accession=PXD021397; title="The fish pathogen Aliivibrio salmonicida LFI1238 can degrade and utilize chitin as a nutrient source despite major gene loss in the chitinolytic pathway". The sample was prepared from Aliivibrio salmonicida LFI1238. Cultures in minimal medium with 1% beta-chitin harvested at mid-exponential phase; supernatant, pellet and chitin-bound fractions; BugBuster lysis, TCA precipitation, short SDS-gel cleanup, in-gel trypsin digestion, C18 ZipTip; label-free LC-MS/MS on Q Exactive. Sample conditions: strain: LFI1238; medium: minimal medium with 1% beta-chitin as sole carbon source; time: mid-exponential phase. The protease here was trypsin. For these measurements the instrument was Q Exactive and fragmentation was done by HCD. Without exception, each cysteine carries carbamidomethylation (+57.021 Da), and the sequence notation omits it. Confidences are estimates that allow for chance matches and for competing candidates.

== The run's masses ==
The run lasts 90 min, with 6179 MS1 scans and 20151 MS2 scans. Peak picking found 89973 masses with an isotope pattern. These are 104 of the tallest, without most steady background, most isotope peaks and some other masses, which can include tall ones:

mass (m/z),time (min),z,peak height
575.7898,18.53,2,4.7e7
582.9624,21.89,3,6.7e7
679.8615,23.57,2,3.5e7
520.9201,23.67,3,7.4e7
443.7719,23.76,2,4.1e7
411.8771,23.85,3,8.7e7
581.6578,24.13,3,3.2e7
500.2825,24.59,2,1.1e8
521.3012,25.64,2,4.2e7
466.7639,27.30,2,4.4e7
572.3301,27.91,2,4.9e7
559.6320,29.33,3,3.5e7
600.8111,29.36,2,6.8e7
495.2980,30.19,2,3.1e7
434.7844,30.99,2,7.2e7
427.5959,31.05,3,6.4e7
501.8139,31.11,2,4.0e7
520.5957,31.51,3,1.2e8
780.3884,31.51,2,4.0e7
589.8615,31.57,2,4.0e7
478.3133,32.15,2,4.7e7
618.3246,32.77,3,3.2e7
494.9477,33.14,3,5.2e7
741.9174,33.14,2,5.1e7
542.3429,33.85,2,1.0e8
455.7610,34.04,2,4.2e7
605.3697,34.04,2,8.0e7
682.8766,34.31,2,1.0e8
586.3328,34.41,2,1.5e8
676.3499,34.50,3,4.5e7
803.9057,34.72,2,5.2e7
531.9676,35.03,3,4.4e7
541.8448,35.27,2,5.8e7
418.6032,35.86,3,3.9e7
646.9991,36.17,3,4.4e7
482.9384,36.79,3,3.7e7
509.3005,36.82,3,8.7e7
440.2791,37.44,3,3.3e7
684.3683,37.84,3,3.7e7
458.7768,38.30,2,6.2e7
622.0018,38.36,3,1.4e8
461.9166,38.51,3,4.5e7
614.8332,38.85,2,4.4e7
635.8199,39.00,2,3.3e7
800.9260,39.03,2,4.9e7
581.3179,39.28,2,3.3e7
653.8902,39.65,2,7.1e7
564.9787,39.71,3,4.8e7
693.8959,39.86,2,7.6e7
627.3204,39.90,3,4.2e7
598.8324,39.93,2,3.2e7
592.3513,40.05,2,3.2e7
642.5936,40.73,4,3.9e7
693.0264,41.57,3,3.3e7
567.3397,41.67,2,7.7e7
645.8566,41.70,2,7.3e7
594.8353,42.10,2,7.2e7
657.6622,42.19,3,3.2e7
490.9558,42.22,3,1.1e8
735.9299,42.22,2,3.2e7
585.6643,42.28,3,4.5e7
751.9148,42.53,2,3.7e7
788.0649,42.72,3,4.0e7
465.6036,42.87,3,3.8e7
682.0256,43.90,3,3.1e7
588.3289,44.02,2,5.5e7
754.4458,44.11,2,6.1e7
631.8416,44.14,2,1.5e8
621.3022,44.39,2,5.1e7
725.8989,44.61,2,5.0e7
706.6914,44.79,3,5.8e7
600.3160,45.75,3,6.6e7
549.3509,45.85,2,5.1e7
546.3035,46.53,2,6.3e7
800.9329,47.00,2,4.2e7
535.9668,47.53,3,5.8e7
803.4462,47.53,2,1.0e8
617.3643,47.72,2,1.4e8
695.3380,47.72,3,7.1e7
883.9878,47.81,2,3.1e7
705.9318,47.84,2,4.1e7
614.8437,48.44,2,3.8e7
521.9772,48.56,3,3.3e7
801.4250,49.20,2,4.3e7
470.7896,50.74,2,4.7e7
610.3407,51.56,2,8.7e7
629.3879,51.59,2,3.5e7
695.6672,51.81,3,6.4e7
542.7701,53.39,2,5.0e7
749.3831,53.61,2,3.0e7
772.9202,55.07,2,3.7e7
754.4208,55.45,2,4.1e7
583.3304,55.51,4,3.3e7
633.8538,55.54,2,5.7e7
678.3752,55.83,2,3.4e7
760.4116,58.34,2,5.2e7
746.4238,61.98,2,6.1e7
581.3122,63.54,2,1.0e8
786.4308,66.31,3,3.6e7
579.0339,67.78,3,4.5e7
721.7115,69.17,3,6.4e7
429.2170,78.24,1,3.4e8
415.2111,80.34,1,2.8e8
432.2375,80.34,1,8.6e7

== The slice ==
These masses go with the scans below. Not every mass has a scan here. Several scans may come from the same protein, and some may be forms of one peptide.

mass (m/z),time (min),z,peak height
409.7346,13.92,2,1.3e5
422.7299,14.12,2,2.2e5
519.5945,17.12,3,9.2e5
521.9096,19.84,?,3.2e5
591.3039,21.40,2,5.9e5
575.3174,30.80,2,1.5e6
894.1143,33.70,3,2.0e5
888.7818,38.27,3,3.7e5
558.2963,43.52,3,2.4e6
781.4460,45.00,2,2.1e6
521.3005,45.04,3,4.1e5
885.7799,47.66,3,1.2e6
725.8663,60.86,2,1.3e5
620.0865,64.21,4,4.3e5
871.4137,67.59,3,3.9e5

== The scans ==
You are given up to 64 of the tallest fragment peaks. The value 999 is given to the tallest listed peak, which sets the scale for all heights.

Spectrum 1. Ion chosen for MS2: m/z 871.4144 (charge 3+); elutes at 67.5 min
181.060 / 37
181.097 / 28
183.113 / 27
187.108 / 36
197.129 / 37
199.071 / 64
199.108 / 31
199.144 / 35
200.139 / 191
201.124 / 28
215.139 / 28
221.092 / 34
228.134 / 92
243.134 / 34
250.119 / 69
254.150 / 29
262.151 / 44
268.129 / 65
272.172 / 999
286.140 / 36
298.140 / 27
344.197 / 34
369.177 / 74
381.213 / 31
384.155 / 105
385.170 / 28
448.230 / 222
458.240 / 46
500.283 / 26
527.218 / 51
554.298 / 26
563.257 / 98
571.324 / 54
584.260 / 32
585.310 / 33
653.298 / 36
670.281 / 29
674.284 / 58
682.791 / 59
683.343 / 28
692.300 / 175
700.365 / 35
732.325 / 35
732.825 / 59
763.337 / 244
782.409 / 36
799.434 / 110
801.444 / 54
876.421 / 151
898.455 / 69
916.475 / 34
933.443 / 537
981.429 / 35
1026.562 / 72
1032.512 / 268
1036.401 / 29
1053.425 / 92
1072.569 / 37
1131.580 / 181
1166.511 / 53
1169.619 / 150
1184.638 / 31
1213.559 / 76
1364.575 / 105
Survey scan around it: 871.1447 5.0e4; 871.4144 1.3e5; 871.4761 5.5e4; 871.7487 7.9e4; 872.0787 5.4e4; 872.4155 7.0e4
Ions assigned: 262.151 (y2), 448.230 (y3), 563.257 (y4), 692.300 (y5), 763.337 (y6), 876.421 (y7), 933.443 (y8), 1032.512 (y9), 1131.580 (y10), 221.092 (b2), 384.155 (b3), 653.298 (b6), 1053.425 (b10), 1166.511 (b11), 674.284 (y5-H2O), 1036.401 (b10-NH3), 1364.575 (b13-H2O), 181.097 (int(PT-H2O)), 187.108 (int(SV)), 199.108 (int(PT)), 199.144 (int(VV)), 215.139 (int(IE-CO)), 243.134 (int(IE)), 385.170 (int(PTAD))
Best candidate: YGYPTADNNGIESVVVGLAEDWSR (99%)
From: Type IV pilus, mannose-sensitive hemagglutinin A (mshA, B6EM80)

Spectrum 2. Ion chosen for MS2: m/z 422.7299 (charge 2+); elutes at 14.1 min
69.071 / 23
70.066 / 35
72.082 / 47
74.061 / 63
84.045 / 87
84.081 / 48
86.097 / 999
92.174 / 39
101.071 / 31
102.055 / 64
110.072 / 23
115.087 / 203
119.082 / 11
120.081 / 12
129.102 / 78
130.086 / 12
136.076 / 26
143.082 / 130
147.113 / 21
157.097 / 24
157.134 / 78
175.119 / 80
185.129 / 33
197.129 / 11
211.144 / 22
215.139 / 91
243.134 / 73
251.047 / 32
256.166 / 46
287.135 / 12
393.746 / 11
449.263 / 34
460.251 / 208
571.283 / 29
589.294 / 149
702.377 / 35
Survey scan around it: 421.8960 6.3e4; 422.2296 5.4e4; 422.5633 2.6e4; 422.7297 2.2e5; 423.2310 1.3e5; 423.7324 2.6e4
Ions assigned: 175.119 (y1), 460.251 (y4), 589.294 (y5), 702.377 (y6), 143.082 (b2), 256.166 (b3), 287.135 (y2-NH3), 571.283 (y5-H2O), 115.087 (a2), 129.102 (int(GV-CO)), 157.097 (int(GV)), 157.134 (int(AI-CO)), 185.129 (int(AI)), 215.139 (int(IE-CO)), 243.134 (int(IE)), 72.082 (immonium V), 84.045 (immonium E-H2O), 86.097 (immonium L/I), 102.055 (immonium E)
Best candidate: AAIEGVER (99%)
From: Type IV pilus, mannose-sensitive hemagglutinin A (mshA, B6EM80)

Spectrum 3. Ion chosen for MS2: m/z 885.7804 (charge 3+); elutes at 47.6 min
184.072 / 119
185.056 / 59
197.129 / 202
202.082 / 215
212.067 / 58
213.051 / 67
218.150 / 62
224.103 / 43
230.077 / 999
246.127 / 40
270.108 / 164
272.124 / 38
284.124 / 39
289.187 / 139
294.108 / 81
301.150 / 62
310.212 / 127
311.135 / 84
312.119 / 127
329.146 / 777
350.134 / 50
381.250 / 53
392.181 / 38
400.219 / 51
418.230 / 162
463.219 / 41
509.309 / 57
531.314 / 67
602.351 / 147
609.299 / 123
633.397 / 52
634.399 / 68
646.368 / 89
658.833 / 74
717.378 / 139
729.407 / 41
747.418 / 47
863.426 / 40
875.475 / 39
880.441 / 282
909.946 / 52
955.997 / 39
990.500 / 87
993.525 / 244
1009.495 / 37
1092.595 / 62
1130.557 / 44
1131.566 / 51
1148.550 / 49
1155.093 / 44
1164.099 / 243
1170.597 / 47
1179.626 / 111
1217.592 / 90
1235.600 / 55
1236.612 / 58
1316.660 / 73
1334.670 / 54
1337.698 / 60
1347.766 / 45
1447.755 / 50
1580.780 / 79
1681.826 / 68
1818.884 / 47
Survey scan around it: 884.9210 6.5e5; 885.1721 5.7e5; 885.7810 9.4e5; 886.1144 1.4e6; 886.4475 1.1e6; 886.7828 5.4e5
Ions assigned: 218.150 (y2), 289.187 (y3), 418.230 (y4), 531.314 (y5), 602.351 (y6), 717.378 (y7), 880.441 (y8), 993.525 (y9), 1092.595 (y10), 1179.626 (y11), 1337.698 (y13), 1580.780 (y16), 1681.826 (y17), 1818.884 (y18), 909.946 (y18^2), 1009.495 (y20^2), 1164.099 (y23^2), 230.077 (b2), 329.146 (b3), 400.219 (y4-H2O), 1155.093 (y23-H2O^2), 212.067 (b2-H2O), 213.051 (b2-NH3), 311.135 (b3-H2O), 312.119 (b3-NH3), 202.082 (a2), 301.150 (a3), 197.129 (int(VP)), 272.124 (int(EAA)), 310.212 (int(PVI)), 350.134 (int(YDA)), 381.250 (int(PVIA)), 392.181 (int(IYD)), 463.219 (int(IYDA)), 509.309 (int(PVIAQ)), 646.368 (int(PVIAQH))
Best candidate: NDVPVIAQHTGADSASVIYDAIEAAK (99%)
From: Signal recognition particle receptor FtsY (ftsY, B6ENV0)

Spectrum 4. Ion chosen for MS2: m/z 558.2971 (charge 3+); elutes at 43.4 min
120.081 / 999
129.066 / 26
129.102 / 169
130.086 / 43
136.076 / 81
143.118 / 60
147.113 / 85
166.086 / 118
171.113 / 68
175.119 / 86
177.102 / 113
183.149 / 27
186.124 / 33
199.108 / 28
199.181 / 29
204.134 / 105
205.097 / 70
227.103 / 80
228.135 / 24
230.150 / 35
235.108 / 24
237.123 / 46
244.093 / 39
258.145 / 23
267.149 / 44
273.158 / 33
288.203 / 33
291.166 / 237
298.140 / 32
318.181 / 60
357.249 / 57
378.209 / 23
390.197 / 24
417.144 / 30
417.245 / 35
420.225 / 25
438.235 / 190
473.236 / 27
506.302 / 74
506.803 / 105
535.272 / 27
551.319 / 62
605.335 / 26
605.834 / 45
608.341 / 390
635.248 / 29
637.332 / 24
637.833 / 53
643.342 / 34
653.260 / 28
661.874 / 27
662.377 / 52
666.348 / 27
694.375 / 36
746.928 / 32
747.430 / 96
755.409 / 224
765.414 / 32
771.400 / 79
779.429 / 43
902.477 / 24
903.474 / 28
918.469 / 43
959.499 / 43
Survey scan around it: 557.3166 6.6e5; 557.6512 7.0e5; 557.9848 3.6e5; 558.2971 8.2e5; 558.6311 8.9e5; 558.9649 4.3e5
Ions assigned: 147.113 (y1), 204.134 (y2), 291.166 (y3), 438.235 (y4), 551.319 (y5), 608.341 (y6), 755.409 (y7), 378.209 (y7^2), 902.477 (y8), 959.499 (y9), 230.150 (b2), 473.236 (b4), 237.123 (b4^2), 643.342 (b6), 771.400 (b8), 918.469 (b9), 129.102 (y1-H2O), 130.086 (y1-NH3), 186.124 (y2-H2O), 273.158 (y3-H2O), 420.225 (y4-H2O), 535.272 (y11-H2O^2), 129.066 (int(GA)), 143.118 (int(IG-CO)), 171.113 (int(IG)), 177.102 (int(GF-CO)), 205.097 (int(GF)), 228.135 (int(NI)), 235.108 (int(FS)), 244.093 (int(EN)), 258.145 (int(KE)), 318.181 (int(FGL)), 120.081 (immonium F)
Best candidate: TKENIGAGFFGLFSGK (99%)
From: Signal recognition particle receptor FtsY (ftsY, B6ENV0)

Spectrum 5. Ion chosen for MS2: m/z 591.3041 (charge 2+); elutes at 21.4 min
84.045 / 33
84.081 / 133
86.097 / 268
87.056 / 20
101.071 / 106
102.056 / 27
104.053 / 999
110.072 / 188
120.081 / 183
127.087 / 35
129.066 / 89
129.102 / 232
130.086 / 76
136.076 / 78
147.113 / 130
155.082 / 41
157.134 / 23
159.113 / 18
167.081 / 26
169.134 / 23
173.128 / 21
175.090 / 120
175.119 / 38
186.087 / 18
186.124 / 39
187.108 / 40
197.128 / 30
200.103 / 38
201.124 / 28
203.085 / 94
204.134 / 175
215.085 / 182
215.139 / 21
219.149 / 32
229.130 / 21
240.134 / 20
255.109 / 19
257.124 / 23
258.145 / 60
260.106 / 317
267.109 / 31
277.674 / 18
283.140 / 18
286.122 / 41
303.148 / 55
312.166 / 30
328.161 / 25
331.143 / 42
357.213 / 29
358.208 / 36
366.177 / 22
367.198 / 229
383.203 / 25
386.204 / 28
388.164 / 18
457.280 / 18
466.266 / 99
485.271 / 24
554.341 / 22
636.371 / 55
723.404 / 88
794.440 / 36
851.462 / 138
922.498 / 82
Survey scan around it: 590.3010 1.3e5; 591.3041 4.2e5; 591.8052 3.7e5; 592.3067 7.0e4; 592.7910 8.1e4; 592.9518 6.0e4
Ions assigned: 147.113 (y1), 204.134 (y2), 367.198 (y3), 466.266 (y4), 636.371 (y6), 723.404 (y7), 794.440 (y8), 851.462 (y9), 922.498 (y10), 129.066 (b2), 260.106 (b3), 331.143 (b4), 388.164 (b5), 129.102 (y1-H2O), 130.086 (y1-NH3), 186.124 (y2-H2O), 187.108 (y2-NH3), 101.071 (a2), 303.148 (a4), 175.090 (int(AM-CO)), 200.103 (int(AGA)), 203.085 (int(AM)), 240.134 (int(SGI-H2O)), 258.145 (int(SGI)), 357.213 (int(SGIV)), 84.081 (immonium K-NH3), 86.097 (immonium L/I), 104.053 (immonium M), 136.076 (immonium Y)
Best candidate: GAMAGASGIVYGK (99%)
From: Type IV pilus, mannose-sensitive hemagglutinin A (mshA, B6EM80)

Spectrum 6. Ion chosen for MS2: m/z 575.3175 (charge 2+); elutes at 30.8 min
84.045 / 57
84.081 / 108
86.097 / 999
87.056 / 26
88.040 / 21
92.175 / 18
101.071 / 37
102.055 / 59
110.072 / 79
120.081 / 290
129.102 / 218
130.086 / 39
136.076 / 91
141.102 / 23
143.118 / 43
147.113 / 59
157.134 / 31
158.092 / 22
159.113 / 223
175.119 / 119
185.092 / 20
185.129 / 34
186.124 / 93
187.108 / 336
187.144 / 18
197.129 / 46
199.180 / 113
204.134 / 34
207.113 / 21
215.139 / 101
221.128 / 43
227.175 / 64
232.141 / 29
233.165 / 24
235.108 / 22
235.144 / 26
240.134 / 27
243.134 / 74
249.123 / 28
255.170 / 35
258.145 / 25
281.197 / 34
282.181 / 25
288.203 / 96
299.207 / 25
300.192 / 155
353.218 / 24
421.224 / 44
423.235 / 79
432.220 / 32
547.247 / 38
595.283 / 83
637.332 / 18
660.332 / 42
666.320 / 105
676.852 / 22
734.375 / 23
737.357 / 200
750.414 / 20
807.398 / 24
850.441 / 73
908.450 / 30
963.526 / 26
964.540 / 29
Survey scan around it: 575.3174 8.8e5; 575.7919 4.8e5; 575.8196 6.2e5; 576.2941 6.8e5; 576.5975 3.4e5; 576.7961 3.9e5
Ions assigned: 175.119 (y1), 423.235 (y3), 595.283 (y5), 666.320 (y6), 737.357 (y7), 850.441 (y8), 963.526 (y9), 187.108 (b2), 300.192 (b3), 158.092 (y1-NH3), 282.181 (b3-H2O), 159.113 (a2), 157.134 (int(LA-CO)), 185.129 (int(LA)), 199.180 (int(IL-CO)), 221.128 (int(TF-CO)), 227.175 (int(IL)), 249.123 (int(TF)), 86.097 (immonium L/I), 88.040 (immonium D), 120.081 (immonium F)
Best candidate: SVILAAGDTFR (99%)
From: Signal recognition particle receptor FtsY (ftsY, B6ENV0)

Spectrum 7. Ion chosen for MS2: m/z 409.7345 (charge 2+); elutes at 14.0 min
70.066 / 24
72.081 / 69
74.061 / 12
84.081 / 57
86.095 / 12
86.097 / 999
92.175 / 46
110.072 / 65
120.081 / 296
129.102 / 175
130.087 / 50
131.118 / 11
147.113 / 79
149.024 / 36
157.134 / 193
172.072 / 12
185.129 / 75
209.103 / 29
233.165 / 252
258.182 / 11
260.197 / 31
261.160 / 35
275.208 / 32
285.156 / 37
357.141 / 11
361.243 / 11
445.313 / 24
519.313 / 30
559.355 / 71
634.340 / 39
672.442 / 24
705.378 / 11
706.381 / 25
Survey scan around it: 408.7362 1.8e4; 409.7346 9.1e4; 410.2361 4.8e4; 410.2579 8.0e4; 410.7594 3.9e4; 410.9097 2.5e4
Ions assigned: 147.113 (y1), 260.197 (y2), 361.243 (y3), 519.313 (y5), 634.340 (y6), 705.378 (y7), 185.129 (b2), 129.102 (y1-H2O), 130.087 (y1-NH3), 157.134 (a2), 74.061 (immonium T), 84.081 (immonium K-NH3), 86.097 (immonium L/I)
Best candidate: LADGTTLK (99%)
From: Type IV pilus, mannose-sensitive hemagglutinin A (mshA, B6EM80)

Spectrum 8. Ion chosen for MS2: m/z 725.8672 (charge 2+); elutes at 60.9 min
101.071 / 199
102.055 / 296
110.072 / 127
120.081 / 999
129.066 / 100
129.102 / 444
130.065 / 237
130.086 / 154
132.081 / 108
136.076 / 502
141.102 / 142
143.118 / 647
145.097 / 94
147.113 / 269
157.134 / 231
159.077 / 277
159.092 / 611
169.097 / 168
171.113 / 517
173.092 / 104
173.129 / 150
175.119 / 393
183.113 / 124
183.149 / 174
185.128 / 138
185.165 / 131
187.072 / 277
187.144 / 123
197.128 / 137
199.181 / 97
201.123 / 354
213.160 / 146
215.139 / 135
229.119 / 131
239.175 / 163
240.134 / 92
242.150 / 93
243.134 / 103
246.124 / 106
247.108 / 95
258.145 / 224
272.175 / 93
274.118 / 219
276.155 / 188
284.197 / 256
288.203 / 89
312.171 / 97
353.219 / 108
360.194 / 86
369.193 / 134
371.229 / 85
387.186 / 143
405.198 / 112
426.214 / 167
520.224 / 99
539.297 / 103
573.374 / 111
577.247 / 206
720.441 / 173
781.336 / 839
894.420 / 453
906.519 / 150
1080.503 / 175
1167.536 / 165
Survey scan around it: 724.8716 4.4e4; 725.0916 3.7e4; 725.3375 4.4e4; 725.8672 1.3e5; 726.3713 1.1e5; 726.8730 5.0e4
Ions assigned: 147.113 (y1), 276.155 (y2), 405.198 (y3), 520.224 (y4), 577.247 (y5), 781.336 (y7), 894.420 (y8), 1080.503 (y9), 1167.536 (y10), 171.113 (b2), 284.197 (b3), 371.229 (b4), 129.102 (y1-H2O), 130.086 (y1-NH3), 258.145 (y2-H2O), 387.186 (y3-H2O), 353.219 (b4-H2O), 539.297 (b5-H2O), 143.118 (a2), 173.129 (int(LS-CO)), 183.113 (int(LS-H2O)), 201.123 (int(LS)), 246.124 (int(SW-CO)), 274.118 (int(SW)), 102.055 (immonium E), 120.081 (immonium F), 159.092 (immonium W)
Best candidate: GLLSWLGFGDEEK (99%)
From: Signal recognition particle receptor FtsY (ftsY, B6ENV0)

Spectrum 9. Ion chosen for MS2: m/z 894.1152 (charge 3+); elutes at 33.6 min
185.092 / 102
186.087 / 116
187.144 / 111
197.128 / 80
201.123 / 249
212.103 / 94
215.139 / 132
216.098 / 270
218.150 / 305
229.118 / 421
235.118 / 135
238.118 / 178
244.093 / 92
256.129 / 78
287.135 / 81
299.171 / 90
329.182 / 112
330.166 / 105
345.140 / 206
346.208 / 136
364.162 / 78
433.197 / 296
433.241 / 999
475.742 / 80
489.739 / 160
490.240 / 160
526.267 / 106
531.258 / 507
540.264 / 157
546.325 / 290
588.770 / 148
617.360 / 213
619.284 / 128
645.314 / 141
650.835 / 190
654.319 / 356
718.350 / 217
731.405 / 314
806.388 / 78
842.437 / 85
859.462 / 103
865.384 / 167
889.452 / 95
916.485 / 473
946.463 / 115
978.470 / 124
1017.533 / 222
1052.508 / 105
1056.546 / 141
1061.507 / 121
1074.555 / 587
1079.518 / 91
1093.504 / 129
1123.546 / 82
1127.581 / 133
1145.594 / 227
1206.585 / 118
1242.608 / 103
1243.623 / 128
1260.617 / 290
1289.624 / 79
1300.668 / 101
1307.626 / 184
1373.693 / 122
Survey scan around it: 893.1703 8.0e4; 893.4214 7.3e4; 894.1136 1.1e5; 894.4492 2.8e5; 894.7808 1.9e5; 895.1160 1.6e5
Ions assigned: 218.150 (y2), 346.208 (y3), 433.241 (y4), 546.325 (y5), 617.360 (y6), 731.405 (y7), 859.462 (y8), 916.485 (y9), 1017.533 (y10), 1074.555 (y11), 1145.594 (y12), 1260.617 (y13), 1373.693 (y14), 229.118 (b2), 718.350 (b7), 946.463 (b9), 1093.504 (b10), 1206.585 (b11), 1307.626 (b12), 654.319 (b12^2), 329.182 (y3-NH3), 842.437 (y8-NH3), 1056.546 (y11-H2O), 1127.581 (y12-H2O), 1242.608 (y13-H2O), 1289.624 (b12-H2O), 645.314 (b12-H2O^2), 201.123 (a2), 185.092 (int(PS)), 186.087 (int(GQ)), 187.144 (int(LT-CO)), 197.128 (int(LT-H2O)), 215.139 (int(LT)), 216.098 (int(SQ)), 235.118 (int(PH)), 238.118 (int(PSA-H2O)), 244.093 (int(DAG)), 256.129 (int(PSA)), 287.135 (int(TGQ)), 299.171 (int(NAI)), 330.166 (int(TLD)), 345.140 (int(DAGT)), 364.162 (int(PHE)), 490.240 (int(PSAPH)), 619.284 (int(PSAPHE))
Best candidate: IDPSAPHEVM[Oxidation]LTLDAGTGQNAISQAK (99%)
From: Signal recognition particle receptor FtsY (ftsY, B6ENV0)

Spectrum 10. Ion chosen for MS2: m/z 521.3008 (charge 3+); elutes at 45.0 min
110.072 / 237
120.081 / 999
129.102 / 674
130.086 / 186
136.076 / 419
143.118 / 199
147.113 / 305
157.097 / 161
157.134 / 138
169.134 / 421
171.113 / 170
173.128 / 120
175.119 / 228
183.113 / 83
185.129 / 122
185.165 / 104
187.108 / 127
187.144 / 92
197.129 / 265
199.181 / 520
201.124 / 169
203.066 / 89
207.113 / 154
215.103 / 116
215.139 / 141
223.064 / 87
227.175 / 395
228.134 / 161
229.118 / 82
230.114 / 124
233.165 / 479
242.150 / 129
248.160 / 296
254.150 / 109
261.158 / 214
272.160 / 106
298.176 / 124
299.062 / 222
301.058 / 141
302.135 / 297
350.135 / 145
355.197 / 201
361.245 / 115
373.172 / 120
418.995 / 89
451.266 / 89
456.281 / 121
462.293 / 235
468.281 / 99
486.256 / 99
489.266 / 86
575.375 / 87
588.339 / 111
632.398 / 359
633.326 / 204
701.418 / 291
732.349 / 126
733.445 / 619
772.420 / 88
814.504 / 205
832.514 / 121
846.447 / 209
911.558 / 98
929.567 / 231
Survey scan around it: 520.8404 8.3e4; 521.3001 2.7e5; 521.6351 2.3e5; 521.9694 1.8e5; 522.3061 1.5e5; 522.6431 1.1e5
Ions assigned: 147.113 (y1), 248.160 (y2), 361.245 (y3), 462.293 (y4), 575.375 (y5), 632.398 (y6), 733.445 (y7), 832.514 (y8), 929.567 (y9), 261.158 (b2), 633.326 (b6), 129.102 (y1-H2O), 130.086 (y1-NH3), 814.504 (y8-H2O), 911.558 (y9-H2O), 456.281 (y9-H2O^2), 233.165 (a2), 254.150 (int(TGI-H2O)), 272.160 (int(TGI)), 298.176 (int(PVT)), 302.135 (int(SDV)), 350.135 (int(FSD)), 355.197 (int(PVTG)), 373.172 (int(SDVA)), 468.281 (int(PVTGI)), 120.081 (immonium F)
Best candidate: LFSDVAPVTGITLTK (99%)
From: Signal recognition particle receptor FtsY (ftsY, B6ENV0)

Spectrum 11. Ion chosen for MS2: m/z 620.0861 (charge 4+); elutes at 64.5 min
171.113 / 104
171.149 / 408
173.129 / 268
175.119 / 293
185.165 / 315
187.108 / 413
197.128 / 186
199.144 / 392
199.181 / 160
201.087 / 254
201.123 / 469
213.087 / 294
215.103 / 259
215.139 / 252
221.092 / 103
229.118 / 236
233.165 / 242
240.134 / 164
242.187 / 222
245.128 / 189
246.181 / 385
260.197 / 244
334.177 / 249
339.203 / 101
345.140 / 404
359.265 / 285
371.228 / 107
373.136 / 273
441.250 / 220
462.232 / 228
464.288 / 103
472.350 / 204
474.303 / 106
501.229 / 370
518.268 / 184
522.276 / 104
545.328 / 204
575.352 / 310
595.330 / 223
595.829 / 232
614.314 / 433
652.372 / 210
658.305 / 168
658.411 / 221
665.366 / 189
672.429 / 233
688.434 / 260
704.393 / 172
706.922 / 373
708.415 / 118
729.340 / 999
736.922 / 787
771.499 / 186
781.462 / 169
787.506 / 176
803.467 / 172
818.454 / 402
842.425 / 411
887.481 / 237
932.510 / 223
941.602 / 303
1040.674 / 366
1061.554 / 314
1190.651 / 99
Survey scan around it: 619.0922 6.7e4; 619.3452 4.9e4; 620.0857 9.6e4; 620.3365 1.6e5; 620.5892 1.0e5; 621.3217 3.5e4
Ions assigned: 246.181 (y2), 359.265 (y3), 472.350 (y4), 672.429 (y6), 803.467 (y7), 932.510 (y8), 1061.554 (y9), 595.330 (y10^2), 708.415 (y12^2), 736.922 (y13^2), 818.454 (y14^2), 229.118 (b2), 658.305 (b6), 729.340 (b7), 842.425 (b8), 522.276 (y9-H2O^2), 339.203 (b3-H2O), 201.123 (a2), 334.177 (int(LYG)), 371.228 (int(LKE)), 373.136 (int(DGEA)), 595.829 (y10^2+i)
Best candidate: DLKDGEALYGLLKEEMAEILVK (99%)
From: Signal recognition particle receptor FtsY (ftsY, B6ENV0)

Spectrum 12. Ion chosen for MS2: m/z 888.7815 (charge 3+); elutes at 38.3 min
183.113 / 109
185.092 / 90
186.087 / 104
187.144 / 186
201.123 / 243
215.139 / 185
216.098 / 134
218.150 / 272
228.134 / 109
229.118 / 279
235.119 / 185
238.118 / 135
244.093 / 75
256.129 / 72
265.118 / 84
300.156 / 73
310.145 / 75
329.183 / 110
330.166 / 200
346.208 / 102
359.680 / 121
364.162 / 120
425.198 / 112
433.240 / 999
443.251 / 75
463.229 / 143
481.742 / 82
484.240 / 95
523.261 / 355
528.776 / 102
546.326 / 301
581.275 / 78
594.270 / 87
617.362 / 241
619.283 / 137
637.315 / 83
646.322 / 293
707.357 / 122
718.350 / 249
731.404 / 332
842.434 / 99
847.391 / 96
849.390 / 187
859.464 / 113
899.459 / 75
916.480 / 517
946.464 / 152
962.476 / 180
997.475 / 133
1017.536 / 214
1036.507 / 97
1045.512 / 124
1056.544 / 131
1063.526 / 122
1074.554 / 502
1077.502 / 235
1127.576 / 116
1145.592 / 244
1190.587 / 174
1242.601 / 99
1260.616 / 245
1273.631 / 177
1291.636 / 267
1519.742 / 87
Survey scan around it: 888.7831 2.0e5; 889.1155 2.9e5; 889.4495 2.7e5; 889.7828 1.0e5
Compared with scan 9, the neutral mass is about 16.00 Da lighter. The peaks in common include that scan's y6, y7, y8, y9, y10, y11, y12 and y13. Moved by the same mass, divided by the ion's charge: that scan's b10 to 1077.502, b11 to 1190.587, b12 to 1291.636, b12^2 to 646.322.
Ions assigned: 218.150 (y2), 346.208 (y3), 433.240 (y4), 546.326 (y5), 617.362 (y6), 731.404 (y7), 859.464 (y8), 916.480 (y9), 1017.536 (y10), 1074.554 (y11), 1145.592 (y12), 1260.616 (y13), 229.118 (b2), 484.240 (b5), 718.350 (b7), 359.680 (b7^2), 847.391 (b8), 946.464 (b9), 1077.502 (b10), 1190.587 (b11), 1291.636 (b12), 646.322 (b12^2), 1519.742 (b14), 329.183 (y3-NH3), 842.434 (y8-NH3), 899.459 (y9-NH3), 1056.544 (y11-H2O), 528.776 (y11-H2O^2), 1127.576 (y12-H2O), 1242.601 (y13-H2O), 1273.631 (b12-H2O), 637.315 (b12-H2O^2), 201.123 (a2), 185.092 (int(PS)), 186.087 (int(GQ)), 187.144 (int(LT-CO)), 215.139 (int(LT)), 216.098 (int(SQ)), 235.119 (int(PH)), 238.118 (int(PSA-H2O)), 244.093 (int(DAG)), 256.129 (int(PSA)), 300.156 (int(LDA)), 330.166 (int(TLD)), 364.162 (int(PHE)), 443.251 (int(LTLD)), 463.229 (int(PHEV)), 594.270 (int(PHEVM)), 619.283 (int(PSAPHE)), 707.357 (int(PHEVML))
Best candidate: IDPSAPHEVMLTLDAGTGQNAISQAK (99%)
From: Signal recognition particle receptor FtsY (ftsY, B6ENV0)

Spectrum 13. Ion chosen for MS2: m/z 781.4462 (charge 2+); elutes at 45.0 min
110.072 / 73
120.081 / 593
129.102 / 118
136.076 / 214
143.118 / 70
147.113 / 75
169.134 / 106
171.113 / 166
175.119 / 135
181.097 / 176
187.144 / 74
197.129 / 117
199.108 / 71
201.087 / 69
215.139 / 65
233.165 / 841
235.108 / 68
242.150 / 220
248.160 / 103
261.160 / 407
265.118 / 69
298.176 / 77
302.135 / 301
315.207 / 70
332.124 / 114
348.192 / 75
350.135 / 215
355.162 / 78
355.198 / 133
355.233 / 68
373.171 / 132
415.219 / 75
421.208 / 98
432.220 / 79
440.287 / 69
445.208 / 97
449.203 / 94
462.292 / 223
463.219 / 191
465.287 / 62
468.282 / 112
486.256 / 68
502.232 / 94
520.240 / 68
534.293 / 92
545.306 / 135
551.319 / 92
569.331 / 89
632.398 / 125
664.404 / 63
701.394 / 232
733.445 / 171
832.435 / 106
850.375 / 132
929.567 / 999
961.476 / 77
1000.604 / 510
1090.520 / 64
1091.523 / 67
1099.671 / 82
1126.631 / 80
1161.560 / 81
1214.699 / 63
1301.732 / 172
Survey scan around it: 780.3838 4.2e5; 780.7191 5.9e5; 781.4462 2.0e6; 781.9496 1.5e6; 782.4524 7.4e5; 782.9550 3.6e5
Same neutral mass as scan 10, in a different charge state and at about the same time. Recurring here: scan 10's b2, y1, y2, y4, y6, y7 and y9.
Ions assigned: 147.113 (y1), 248.160 (y2), 462.292 (y4), 632.398 (y6), 733.445 (y7), 929.567 (y9), 465.287 (y9^2), 1000.604 (y10), 1099.671 (y11), 1214.699 (y12), 1301.732 (y13), 261.160 (b2), 348.192 (b3), 463.219 (b4), 129.102 (y1-H2O), 445.208 (b4-H2O), 233.165 (a2), 143.118 (int(VA-CO)), 169.134 (int(PV-CO)), 171.113 (int(VA)), 187.144 (int(IT-CO)), 197.129 (int(PV)), 215.139 (int(IT)), 235.108 (int(FS)), 298.176 (int(PVT)), 302.135 (int(SDV)), 332.124 (int(FSD-H2O)), 350.135 (int(FSD)), 355.198 (int(PVTG)), 373.171 (int(SDVA)), 449.203 (int(FSDV)), 468.282 (int(PVTGI)), 569.331 (int(PVTGIT)), 120.081 (immonium F)
Best candidate: LFSDVAPVTGITLTK (99%)
From: Signal recognition particle receptor FtsY (ftsY, B6ENV0)

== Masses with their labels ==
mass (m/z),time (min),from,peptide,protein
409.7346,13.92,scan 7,LADGTTLK,mshA
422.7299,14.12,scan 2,AAIEGVER,mshA
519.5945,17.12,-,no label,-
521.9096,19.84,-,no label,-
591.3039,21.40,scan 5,GAMAGASGIVYGK,mshA
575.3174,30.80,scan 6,SVILAAGDTFR,ftsY
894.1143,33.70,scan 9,IDPSAPHEVM[Oxidation]LTLDAGTGQNAISQAK,ftsY
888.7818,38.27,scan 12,IDPSAPHEVMLTLDAGTGQNAISQAK,ftsY
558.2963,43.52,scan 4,TKENIGAGFFGLFSGK,ftsY
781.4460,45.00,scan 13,LFSDVAPVTGITLTK,ftsY
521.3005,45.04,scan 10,LFSDVAPVTGITLTK,ftsY
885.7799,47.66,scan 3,NDVPVIAQHTGADSASVIYDAIEAAK,ftsY
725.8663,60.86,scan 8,GLLSWLGFGDEEK,ftsY
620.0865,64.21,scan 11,DLKDGEALYGLLKEEMAEILVK,ftsY
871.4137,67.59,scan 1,YGYPTADNNGIESVVVGLAEDWSR,mshA

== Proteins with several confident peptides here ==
- Scans 1, 2, 5 and 7: 4 peptides of Type IV pilus, mannose-sensitive hemagglutinin A (mshA, B6EM80). These scans cover residues 47-67 and 76-107 of its 157 residues.
- Scans 3, 4, 6, 8, 9, 10, 11, 12 and 13: 7 peptides of Signal recognition particle receptor FtsY (ftsY, B6ENV0). These scans cover residues 8-20, 118-133, 172-193, 236-246, 260-285 and 320-360 of its 410 residues.